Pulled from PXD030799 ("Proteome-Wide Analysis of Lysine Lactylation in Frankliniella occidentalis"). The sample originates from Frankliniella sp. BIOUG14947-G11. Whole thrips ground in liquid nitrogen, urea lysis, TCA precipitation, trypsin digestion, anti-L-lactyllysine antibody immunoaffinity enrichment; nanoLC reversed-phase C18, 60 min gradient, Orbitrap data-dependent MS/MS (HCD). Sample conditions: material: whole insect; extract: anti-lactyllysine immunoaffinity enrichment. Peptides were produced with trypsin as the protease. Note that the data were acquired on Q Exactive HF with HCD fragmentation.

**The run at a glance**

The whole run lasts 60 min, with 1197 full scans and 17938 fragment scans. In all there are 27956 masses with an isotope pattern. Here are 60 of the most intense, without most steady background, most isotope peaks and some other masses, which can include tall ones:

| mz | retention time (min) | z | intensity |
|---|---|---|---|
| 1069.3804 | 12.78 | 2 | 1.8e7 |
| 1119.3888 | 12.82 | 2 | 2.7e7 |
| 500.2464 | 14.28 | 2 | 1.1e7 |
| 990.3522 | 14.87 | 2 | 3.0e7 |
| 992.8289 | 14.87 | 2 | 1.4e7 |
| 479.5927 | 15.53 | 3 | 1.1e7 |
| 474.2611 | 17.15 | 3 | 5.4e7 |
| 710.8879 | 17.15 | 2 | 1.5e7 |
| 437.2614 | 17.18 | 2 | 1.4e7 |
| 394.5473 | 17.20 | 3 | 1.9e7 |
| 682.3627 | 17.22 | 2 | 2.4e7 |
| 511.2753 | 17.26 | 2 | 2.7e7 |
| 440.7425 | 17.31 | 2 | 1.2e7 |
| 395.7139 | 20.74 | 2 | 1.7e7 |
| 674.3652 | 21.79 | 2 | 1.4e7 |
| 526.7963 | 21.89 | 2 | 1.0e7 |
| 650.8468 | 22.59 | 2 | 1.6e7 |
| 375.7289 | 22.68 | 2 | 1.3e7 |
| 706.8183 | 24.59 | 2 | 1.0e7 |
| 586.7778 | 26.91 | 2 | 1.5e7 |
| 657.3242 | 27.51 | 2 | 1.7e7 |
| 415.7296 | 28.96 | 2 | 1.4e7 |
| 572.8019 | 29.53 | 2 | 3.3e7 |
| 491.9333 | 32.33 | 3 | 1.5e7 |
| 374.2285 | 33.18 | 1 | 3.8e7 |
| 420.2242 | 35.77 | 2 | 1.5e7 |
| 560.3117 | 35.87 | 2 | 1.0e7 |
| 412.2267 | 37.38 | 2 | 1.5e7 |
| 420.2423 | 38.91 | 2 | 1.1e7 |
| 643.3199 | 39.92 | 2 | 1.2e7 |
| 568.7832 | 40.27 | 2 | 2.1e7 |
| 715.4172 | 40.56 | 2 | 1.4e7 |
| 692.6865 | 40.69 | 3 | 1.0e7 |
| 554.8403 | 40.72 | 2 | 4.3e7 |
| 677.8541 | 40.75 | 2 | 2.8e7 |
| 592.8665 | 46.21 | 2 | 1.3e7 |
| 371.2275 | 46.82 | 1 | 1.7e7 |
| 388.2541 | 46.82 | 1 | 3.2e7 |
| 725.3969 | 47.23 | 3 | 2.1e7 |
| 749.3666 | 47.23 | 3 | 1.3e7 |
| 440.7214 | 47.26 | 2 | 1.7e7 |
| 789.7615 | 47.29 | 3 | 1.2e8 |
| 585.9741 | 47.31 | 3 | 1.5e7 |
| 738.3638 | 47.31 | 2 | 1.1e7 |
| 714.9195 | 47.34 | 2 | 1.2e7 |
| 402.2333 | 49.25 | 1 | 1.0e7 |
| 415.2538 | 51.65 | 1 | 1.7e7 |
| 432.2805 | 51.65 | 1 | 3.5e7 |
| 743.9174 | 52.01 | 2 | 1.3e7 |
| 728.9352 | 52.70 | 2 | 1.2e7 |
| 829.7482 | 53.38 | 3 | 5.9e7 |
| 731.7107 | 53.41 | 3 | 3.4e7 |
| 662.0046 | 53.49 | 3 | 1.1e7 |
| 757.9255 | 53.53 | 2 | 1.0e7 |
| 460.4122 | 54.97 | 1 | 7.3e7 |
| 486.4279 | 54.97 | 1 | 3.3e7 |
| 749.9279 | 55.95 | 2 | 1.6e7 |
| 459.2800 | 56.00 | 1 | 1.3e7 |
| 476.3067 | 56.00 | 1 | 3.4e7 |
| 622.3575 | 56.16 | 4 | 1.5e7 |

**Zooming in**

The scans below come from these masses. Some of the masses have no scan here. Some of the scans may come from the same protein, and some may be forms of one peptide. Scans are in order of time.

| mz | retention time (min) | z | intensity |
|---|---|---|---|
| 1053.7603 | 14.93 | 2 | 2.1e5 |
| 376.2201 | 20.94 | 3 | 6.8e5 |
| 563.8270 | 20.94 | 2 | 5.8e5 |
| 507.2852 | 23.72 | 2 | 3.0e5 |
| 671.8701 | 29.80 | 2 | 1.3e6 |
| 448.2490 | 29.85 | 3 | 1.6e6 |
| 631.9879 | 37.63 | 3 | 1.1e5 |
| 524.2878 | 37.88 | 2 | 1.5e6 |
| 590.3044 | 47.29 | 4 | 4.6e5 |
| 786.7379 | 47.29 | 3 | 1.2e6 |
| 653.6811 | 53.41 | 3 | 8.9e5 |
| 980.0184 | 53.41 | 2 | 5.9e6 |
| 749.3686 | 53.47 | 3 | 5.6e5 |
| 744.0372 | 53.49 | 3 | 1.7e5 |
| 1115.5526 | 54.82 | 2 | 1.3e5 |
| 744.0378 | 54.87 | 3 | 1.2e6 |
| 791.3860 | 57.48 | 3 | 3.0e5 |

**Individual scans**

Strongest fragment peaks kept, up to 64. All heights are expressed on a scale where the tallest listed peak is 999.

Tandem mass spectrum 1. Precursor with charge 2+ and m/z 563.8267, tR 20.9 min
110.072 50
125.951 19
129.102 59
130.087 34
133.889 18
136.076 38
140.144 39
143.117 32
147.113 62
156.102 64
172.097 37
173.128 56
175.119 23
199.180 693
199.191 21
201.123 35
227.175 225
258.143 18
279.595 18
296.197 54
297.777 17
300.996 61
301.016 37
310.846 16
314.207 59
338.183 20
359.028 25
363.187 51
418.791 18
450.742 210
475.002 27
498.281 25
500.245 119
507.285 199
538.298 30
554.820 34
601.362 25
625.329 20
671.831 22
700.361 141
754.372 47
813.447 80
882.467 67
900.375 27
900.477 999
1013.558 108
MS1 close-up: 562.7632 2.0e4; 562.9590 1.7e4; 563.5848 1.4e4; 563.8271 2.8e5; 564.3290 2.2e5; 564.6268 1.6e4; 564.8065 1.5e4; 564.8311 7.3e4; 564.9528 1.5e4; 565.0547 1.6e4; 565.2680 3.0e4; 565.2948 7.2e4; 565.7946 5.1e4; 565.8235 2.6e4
Matched peaks: y7 900.48 | a2 199.18 | b2 227.18 | y7 2+ 450.74 | y8 2+ 507.29 | y5 700.36 | y4 500.25 | y8 1013.56 | y6 813.45 | y7-H2O 882.47 | y1 147.11 | y1-H2O 129.10 | b3 314.21 | internal IS-CO 173.13 | b3-H2O 296.20 | y3 363.19 | imm. H 110.07 | internal IS 201.12 | precursor-H2O 2+ 554.82 | y1-NH3 130.09 | internal SIK(lac)H 538.30 | y8-H2O 2+ 498.28 | internal K(lac)H 338.18 | y2-H2O 258.14
Candidate sequences:
* IISIK(lac)HSEK (prob. 75%)

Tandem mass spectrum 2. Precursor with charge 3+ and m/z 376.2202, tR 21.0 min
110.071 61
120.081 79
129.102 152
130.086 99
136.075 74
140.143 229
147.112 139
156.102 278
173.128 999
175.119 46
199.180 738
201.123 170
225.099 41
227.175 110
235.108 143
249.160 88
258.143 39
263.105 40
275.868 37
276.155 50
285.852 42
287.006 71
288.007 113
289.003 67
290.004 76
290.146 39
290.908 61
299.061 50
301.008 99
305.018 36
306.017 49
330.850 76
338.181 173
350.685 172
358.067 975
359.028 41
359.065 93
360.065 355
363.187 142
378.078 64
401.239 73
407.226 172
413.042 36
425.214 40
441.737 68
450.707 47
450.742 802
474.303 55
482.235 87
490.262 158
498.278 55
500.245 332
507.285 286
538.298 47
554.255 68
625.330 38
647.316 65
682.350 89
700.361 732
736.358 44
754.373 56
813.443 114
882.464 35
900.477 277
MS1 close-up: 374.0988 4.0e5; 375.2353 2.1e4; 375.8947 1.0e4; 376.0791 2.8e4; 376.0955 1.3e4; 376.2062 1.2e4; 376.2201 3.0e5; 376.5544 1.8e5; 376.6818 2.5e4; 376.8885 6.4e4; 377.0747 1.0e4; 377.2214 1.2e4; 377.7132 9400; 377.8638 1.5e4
Matched peaks: internal IS-CO 173.13 | y7 2+ 450.74 | a2 199.18 | y5 700.36 | y4 500.25 | y8 2+ 507.29 | y7 900.48 | internal K(lac)H 338.18 | y6 2+ 407.23 | y5 2+ 350.69 | internal IS 201.12 | y1-H2O 129.10 | y3 363.19 | y1 147.11 | y6 813.44 | b2 227.18 | y1-NH3 130.09 | y5-H2O 682.35 | y4-H2O 482.24 | internal SIK(lac) 401.24 | internal K(lac)HSE 554.26 | y7-H2O 2+ 441.74 | imm. H 110.07 | y8-H2O 2+ 498.28 | y2 276.16 | internal SIK(lac)H 538.30 | internal HS 225.10 | internal K(lac)HS 425.21 | y2-H2O 258.14 | y7-H2O 882.46
Candidate sequences:
* IISIK(lac)HSEK (prob. 90%)

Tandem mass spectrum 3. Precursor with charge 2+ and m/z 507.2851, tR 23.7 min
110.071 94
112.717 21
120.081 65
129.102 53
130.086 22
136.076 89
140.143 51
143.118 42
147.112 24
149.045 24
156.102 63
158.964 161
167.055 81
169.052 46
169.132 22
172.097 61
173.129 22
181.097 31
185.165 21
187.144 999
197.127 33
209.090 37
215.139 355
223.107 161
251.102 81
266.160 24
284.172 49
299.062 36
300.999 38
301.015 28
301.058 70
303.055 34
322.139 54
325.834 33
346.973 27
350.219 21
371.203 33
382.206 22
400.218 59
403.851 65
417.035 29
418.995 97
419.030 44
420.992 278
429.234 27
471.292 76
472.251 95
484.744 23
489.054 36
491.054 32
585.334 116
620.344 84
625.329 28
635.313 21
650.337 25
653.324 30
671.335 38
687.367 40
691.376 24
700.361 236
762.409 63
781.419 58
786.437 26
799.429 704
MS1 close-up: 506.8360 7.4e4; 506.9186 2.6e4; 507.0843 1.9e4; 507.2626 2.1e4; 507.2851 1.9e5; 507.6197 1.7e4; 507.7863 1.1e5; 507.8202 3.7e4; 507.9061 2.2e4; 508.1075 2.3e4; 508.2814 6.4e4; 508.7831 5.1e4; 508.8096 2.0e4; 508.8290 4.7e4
Matched peaks: a2 187.14 | y7 799.43 | b2 215.14 | y6 700.36 | y5 585.33 | y4 472.25 | imm. H 110.07 | y7 2+ 400.22 | y7-H2O 781.42 | y1-H2O 129.10 | y2 284.17 | b2-H2O 197.13 | y3 371.20 | b4 429.23 | y1 147.11 | y2-H2O 266.16 | y1-NH3 130.09
Candidate sequences:
* TIVDITSHK (prob. 99%)

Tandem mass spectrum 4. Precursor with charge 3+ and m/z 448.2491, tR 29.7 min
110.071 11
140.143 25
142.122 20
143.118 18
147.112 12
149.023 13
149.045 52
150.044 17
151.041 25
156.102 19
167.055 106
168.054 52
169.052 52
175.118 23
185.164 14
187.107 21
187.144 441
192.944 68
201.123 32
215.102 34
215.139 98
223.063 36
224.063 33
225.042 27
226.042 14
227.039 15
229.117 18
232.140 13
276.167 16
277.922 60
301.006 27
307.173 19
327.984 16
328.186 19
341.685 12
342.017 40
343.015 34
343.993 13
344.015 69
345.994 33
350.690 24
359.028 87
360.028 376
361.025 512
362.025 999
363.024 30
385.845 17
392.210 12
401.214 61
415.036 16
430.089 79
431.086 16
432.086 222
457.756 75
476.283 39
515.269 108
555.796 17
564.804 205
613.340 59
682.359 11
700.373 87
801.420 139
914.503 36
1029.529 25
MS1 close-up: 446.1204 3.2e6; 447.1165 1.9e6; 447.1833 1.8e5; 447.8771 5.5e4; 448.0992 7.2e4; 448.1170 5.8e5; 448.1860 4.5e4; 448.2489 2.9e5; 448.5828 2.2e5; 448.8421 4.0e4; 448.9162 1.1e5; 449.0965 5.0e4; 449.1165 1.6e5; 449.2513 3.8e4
Compared with scan 3, this peptide measures about 329.17 Da heavier. Recurring here: that scan's b2. Shifted by that mass: scan 3's y1 to 476.28 (y3 here), y2 to 613.34 (y4 here), y3 to 700.37 (y5 here), y4 to 801.42 (y6 here), y5 to 914.50 (y7 here).
Matched peaks: a2 187.14 | y9 2+ 564.80 | y6 801.42 | y8 2+ 515.27 | b2 215.14 | y5 700.37 | y7 2+ 457.76 | y6 2+ 401.21 | y4 613.34 | y3 476.28 | y7 914.50 | y8 1029.53 | y5 2+ 350.69 | y1 175.12 | internal IVD 328.19 | y4 2+ 307.17 | y9-H2O 2+ 555.80 | y2 276.17 | y5-H2O 2+ 341.69 | y6-H2O 2+ 392.21 | y5-H2O 682.36 | imm. H 110.07
Candidate sequences:
* TIVDITSHK(lac)TR (prob. 90%)

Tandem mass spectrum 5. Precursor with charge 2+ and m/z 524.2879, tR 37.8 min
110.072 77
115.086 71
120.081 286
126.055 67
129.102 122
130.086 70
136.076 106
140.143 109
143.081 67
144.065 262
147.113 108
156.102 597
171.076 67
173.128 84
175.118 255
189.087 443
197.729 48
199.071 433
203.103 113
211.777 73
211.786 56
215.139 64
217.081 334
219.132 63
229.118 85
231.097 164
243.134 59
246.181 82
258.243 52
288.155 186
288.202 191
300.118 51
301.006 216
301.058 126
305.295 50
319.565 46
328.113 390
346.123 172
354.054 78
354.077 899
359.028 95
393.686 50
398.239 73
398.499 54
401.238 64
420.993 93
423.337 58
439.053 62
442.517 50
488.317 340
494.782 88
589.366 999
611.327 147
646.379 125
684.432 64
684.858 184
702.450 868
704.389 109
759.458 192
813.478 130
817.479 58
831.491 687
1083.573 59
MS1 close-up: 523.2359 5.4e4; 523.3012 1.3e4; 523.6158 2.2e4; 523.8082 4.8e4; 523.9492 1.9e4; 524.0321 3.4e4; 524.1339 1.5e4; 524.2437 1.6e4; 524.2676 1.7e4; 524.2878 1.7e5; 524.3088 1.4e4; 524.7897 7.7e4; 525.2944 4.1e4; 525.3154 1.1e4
Matched peaks: y4 589.37 | y5 702.45 | y6 831.49 | a2 189.09 | b2-H2O 199.07 | b3-H2O 328.11 | y3 488.32 | b2 217.08 | y1 175.12 | y2 288.20 | b3 346.12 | internal TE 231.10 | y6-H2O 813.48 | internal TE-CO 203.10 | y5-H2O 684.43 | internal LT 215.14 | internal EL 243.13
Candidate sequences:
* DTELTK(lac)LR (prob. 90%)

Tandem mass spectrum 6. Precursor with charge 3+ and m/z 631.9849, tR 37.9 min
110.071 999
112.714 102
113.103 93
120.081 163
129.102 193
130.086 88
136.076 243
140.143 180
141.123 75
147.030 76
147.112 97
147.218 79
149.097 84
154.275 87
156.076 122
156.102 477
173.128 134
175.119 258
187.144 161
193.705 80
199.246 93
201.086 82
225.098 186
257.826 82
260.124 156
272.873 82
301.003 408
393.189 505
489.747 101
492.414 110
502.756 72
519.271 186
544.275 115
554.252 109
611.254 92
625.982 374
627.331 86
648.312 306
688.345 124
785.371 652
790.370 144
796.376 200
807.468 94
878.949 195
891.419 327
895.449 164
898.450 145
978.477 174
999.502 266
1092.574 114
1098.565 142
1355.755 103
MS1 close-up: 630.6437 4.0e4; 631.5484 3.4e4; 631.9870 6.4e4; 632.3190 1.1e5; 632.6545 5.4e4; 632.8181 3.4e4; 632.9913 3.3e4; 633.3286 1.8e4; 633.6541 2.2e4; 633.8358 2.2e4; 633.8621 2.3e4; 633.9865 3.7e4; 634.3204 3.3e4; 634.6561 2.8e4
Matched peaks: imm. H 110.07 | y6 785.37 | y6 2+ 393.19 | precursor-H2O 3+ 625.98 | y5 648.31 | y8 999.50 | y1 175.12 | b6 796.38 | y14 2+ 878.95 | b2 225.10 | y4 519.27 | b7 895.45 | y7 898.45 | y9 1098.57 | b11 2+ 688.35 | b4 554.25 | b8-H2O 2+ 489.75
Candidate sequences:
* HSEK(lac)LEVTIHEMNVR (prob. 90%)

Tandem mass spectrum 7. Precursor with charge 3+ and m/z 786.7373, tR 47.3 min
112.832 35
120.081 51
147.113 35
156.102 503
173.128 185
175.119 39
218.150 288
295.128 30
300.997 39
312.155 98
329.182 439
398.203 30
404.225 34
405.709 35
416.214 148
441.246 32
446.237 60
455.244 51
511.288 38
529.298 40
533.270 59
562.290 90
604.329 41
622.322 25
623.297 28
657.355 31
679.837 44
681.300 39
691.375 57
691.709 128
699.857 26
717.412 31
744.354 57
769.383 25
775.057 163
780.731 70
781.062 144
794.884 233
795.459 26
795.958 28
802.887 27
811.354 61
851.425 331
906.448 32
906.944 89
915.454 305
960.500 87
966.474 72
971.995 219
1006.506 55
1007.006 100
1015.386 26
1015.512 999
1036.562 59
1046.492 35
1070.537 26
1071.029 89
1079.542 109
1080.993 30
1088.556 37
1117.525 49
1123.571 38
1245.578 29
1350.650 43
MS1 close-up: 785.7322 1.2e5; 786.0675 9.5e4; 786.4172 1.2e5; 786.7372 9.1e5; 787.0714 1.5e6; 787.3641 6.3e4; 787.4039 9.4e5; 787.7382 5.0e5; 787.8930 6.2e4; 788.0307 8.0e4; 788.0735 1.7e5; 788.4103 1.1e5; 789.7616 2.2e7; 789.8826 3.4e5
Matched peaks: a1 173.13 | precursor-NH3 3+ 781.06 | y18 2+ 1079.54 | b9 2+ 562.29 | y18-NH3 2+ 1071.03 | y8 960.50 | precursor-H2O 3+ 780.73 | b7-H2O 2+ 446.24 | b7 2+ 455.24 | imm. F 120.08 | y11 1350.65 | y5 604.33 | b9 1123.57 | y9 1088.56 | y1 147.11 | b6 2+ 405.71 | y6 717.41 | y9-H2O 1070.54 | b11 2+ 699.86
Candidate sequences:
* K(lac)KHQESVVDFQDQIDQLTK (prob. 90%)

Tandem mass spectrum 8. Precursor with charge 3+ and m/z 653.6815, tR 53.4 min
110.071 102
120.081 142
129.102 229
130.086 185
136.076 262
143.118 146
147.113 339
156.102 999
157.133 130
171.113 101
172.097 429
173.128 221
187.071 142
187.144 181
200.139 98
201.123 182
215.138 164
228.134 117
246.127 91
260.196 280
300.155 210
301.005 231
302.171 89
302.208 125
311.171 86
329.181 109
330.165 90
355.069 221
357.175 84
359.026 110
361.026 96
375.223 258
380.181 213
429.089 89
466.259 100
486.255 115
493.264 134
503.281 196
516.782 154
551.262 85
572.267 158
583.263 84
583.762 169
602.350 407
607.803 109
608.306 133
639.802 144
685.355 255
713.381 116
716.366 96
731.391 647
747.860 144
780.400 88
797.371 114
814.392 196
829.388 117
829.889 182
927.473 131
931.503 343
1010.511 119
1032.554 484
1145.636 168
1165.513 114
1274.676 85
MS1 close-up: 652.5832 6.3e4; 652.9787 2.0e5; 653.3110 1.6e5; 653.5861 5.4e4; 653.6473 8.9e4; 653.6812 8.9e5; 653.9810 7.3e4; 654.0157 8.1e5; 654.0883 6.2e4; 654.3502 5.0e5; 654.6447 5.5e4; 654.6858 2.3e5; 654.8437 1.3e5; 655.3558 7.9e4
Matched peaks: y6 731.39 | y8 1032.55 | y5 602.35 | y7 931.50 | y1 147.11 | y2 260.20 | y3 375.22 | b6 685.36 | y1-H2O 129.10 | a2 173.13 | y4 503.28 | b7 814.39 | y1-NH3 130.09 | b2 201.12 | internal LT-CO 187.14 | y9 1145.64 | internal LT 215.14 | b5 572.27 | y8 2+ 516.78 | b8 927.47 | b9-H2O 1010.51 | internal NI 228.13 | y6-H2O 713.38 | y4-NH3 486.26 | b7-NH3 797.37 | b3 329.18 | y7 2+ 466.26 | internal NI-CO 200.14 | internal K(lac)E 330.17 | internal TK(lac) 302.17 | b3-H2O 311.17 | y10 1274.68 | internal ENI 357.18
Candidate sequences:
* LSQENIELTK(lac)EVQDLK (prob. 90%)

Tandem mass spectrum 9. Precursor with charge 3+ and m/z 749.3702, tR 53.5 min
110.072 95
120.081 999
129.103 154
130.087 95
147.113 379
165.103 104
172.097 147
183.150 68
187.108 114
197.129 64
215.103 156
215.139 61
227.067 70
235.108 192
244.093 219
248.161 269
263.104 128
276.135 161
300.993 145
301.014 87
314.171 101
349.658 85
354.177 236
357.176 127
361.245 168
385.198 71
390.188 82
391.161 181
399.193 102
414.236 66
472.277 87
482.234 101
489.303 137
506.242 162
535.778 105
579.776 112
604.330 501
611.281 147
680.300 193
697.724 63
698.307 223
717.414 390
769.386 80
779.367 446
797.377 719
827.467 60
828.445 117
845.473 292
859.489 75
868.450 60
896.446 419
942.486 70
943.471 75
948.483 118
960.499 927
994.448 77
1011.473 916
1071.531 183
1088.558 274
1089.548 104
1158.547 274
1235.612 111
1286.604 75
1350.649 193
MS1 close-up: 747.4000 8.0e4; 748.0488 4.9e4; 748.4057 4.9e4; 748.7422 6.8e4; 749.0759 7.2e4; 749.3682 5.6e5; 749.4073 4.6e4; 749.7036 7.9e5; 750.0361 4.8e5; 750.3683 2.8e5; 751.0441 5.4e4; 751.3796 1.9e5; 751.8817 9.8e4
Matched peaks: imm. F 120.08 | y8 960.50 | y5 604.33 | y6 717.41 | y1 147.11 | y7 845.47 | y9 1088.56 | y2 248.16 | internal QD 244.09 | y11 1350.65 | internal DF-CO 235.11 | y9-NH3 1071.53 | internal DFQ 391.16 | y3 361.25 | internal FQ 276.14 | internal VD 215.10 | y1-H2O 129.10 | y4 489.30 | internal DF 263.10 | internal DQI 357.18 | y7-NH3 828.45 | internal SV 187.11 | y9-H2O 2+ 535.78 | internal VVD 314.17 | imm. H 110.07 | y1-NH3 130.09 | y4-NH3 472.28 | y8-NH3 943.47 | y8-H2O 942.49 | y7-H2O 2+ 414.24 | internal LT-H2O 197.13 | internal LT 215.14 | y7-H2O 827.47
Candidate sequences:
* K(hib)HQ(deam)ESVVDFQDQIDQLTK as its M+1 isotope (prob. 85%)

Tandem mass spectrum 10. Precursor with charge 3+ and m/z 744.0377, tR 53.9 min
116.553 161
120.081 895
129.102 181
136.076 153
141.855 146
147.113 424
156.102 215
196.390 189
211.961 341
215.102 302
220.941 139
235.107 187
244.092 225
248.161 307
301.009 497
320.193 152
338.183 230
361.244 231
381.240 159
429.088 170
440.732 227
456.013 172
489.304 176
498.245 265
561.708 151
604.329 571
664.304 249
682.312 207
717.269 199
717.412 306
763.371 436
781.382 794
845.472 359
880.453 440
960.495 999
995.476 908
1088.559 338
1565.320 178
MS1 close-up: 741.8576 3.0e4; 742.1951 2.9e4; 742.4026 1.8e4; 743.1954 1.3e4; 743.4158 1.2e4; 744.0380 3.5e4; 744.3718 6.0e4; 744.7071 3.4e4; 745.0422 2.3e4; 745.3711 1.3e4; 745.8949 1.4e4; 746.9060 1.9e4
Against scan 7, this peptide measures about 128.10 Da lighter. Shared peaks include scan 7's y1, y5, y6, y8 and y9. Moved by the same mass, divided by the ion's charge: that scan's b9 to 995.48 (b8 here), b9 2+ to 498.25 (b8 2+ here).
Matched peaks: y8 960.50 | b8 995.48 | imm. F 120.08 | b6 781.38 | y5 604.33 | b7 880.45 | b6-H2O 763.37 | y1 147.11 | y7 845.47 | y9 1088.56 | y2 248.16 | y6 717.41 | internal VD 215.10 | b8 2+ 498.25 | b5-H2O 664.30 | y3 361.24 | b2 338.18 | b7 2+ 440.73 | internal QD 244.09 | b5 682.31 | y1-H2O 129.10 | y4 489.30
Candidate sequences:
* K(lac)HQESVVDFQDQIDQLTK (prob. 90%)

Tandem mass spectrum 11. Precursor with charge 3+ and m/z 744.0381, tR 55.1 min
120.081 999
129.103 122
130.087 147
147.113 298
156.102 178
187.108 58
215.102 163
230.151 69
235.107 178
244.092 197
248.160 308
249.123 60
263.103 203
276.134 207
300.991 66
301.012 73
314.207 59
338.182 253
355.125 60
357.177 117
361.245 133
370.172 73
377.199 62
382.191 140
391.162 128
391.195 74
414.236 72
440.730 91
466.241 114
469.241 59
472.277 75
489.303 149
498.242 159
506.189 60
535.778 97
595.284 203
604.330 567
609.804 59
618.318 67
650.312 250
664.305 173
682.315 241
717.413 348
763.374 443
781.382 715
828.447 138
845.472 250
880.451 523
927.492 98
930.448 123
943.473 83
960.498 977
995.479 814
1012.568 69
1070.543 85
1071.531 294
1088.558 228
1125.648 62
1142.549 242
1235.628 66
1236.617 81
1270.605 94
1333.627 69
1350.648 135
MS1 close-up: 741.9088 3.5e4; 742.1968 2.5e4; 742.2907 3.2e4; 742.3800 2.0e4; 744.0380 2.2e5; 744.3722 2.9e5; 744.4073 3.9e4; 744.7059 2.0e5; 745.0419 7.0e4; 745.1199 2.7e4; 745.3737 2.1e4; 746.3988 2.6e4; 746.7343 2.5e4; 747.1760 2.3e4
Same precursor as scan 10. Shared peaks include that scan's y2, y3, y4, y5, y6, y7, y8 and y9.
Matched peaks: imm. F 120.08 | y8 960.50 | b8 995.48 | b6 781.38 | y5 604.33 | b7 880.45 | b6-H2O 763.37 | y6 717.41 | y2 248.16 | y1 147.11 | y9-NH3 1071.53 | b2 338.18 | y7 845.47 | b9 1142.55 | b5 682.32 | y9 1088.56 | internal FQ 276.13 | internal DF 263.10 | b4 595.28 | internal QD 244.09 | internal DF-CO 235.11 | b5-H2O 664.31 | internal VD 215.10 | b8 2+ 498.24 | y4 489.30 | y1-NH3 130.09 | b6-H2O 2+ 382.19 | y7-NH3 828.45 | y11 1350.65 | y3 361.25 | internal DFQ 391.16 | y1-H2O 129.10 | internal DQI 357.18 | b3 466.24 | y9-H2O 2+ 535.78 | b10 1270.61 | b7 2+ 440.73 | y9-H2O 1070.54 | y8-NH3 943.47 | y4-NH3 472.28 | b6 2+ 391.20 | y7-H2O 2+ 414.24 | y2-H2O 230.15 | y11-NH3 1333.63 | y10 2+ 618.32 | y10 1235.63 | internal DFQD 506.19 | y10-NH3 2+ 609.80 | internal SV 187.11
Candidate sequences:
* K(lac)HQESVVDFQDQIDQLTK (prob. 90%)

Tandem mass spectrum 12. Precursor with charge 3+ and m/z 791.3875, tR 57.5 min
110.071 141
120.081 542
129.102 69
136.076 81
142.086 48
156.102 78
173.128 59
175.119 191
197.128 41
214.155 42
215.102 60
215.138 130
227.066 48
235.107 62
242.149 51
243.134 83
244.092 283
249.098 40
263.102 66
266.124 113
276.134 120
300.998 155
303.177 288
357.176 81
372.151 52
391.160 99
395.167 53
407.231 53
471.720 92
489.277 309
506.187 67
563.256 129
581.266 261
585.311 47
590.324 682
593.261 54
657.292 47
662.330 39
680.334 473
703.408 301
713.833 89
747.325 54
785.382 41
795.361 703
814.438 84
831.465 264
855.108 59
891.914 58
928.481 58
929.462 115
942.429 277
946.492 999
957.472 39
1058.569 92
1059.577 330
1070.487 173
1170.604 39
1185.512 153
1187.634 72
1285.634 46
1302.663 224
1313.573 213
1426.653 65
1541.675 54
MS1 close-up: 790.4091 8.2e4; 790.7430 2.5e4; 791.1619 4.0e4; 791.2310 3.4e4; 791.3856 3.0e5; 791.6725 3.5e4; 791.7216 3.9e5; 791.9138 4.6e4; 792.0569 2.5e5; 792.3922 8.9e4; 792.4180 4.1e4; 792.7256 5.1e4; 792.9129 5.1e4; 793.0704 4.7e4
Matched peaks: y7 946.49 | b7 795.36 | y4 590.32 | imm. F 120.08 | b6 680.33 | y8 1059.58 | y3 489.28 | y5 703.41 | y2 303.18 | internal QD 244.09 | b8 942.43 | y6 831.47 | b5 581.27 | y10 1302.66 | b11 1313.57 | y1 175.12 | b9 1070.49 | b10 1185.51 | imm. H 110.07 | internal LT 215.14 | b5-H2O 563.26 | internal FQ 276.13 | y7-NH3 929.46 | b2 266.12 | internal DFQ 391.16 | b8 2+ 471.72 | b12 2+ 713.83 | y6-NH3 814.44 | internal DQI 357.18 | y9 1187.63 | internal DFQD 506.19 | internal DF 263.10 | b12 1426.65 | internal DF-CO 235.11 | internal VD 215.10 | b15 2+ 891.91 | y7-H2O 928.48 | b10 2+ 593.26 | b13 1541.68 | y6-H2O 2+ 407.23 | b3 395.17 | internal QDQ 372.15 | internal QI 242.15 | b11 2+ 657.29 | y9-H2O 2+ 585.31 | y10-NH3 1285.63 | internal QI-CO 214.16 | internal LT-H2O 197.13 | precursor-H2O 3+ 785.38 | b2-NH3 249.10 | y9-NH3 1170.60 | b6-H2O 662.33
Candidate sequences:
* HQESVVDFQDQIDQLTK(cm)QR (prob. 75%)

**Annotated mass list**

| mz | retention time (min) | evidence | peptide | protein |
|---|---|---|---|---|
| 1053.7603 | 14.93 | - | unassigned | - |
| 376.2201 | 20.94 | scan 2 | IISIK(lac)HSEK | Paramyosin (A0A9C6XB10) |
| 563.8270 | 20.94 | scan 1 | IISIK(lac)HSEK (uncertain) | Paramyosin (A0A9C6XB10), if the peptide is right |
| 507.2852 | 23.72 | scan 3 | TIVDITSHK | Paramyosin (A0A9C6XB10) |
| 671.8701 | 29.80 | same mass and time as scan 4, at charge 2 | TIVDITSHK(lac)TR | Paramyosin (A0A9C6XB10) |
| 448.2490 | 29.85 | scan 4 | TIVDITSHK(lac)TR | Paramyosin (A0A9C6XB10) |
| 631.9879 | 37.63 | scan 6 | HSEK(lac)LEVTIHEMNVR | Paramyosin (A0A9C6XB10) |
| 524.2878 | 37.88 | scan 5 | DTELTK(lac)LR | Paramyosin (A0A9C6XB10) |
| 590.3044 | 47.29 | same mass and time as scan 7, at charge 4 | K(lac)KHQESVVDFQDQIDQLTK | Paramyosin (A0A9C6XB10) |
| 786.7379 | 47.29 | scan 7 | K(lac)KHQESVVDFQDQIDQLTK | Paramyosin (A0A9C6XB10) |
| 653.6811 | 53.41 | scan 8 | LSQENIELTK(lac)EVQDLK | Paramyosin (A0A9C6XB10) |
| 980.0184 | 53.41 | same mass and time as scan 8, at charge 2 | LSQENIELTK(lac)EVQDLK | Paramyosin (A0A9C6XB10) |
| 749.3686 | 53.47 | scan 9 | K(hib)HQ(deam)ESVVDFQDQIDQLTK as its M+1 isotope | Paramyosin (A0A9C6XB10) |
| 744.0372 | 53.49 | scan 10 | K(lac)HQESVVDFQDQIDQLTK | Paramyosin (A0A9C6XB10) |
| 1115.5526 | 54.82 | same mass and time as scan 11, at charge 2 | K(lac)HQESVVDFQDQIDQLTK | Paramyosin (A0A9C6XB10) |
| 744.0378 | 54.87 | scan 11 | K(lac)HQESVVDFQDQIDQLTK | Paramyosin (A0A9C6XB10) |
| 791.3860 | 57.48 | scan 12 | HQESVVDFQDQIDQLTK(cm)QR (uncertain) | Paramyosin (A0A9C6XB10), if the peptide is right |

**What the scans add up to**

- Scans 2, 3, 4, 5, 6, 7, 8, 9, 10 and 11: 8 peptides of Paramyosin (LOC113214604, A0A9C6XB10, Frankliniella occidentalis). These scans cover residues 65-72, 91-109, 140-159 and 166-192 of its 484 residues. Scans 1 and 12 may belong here too.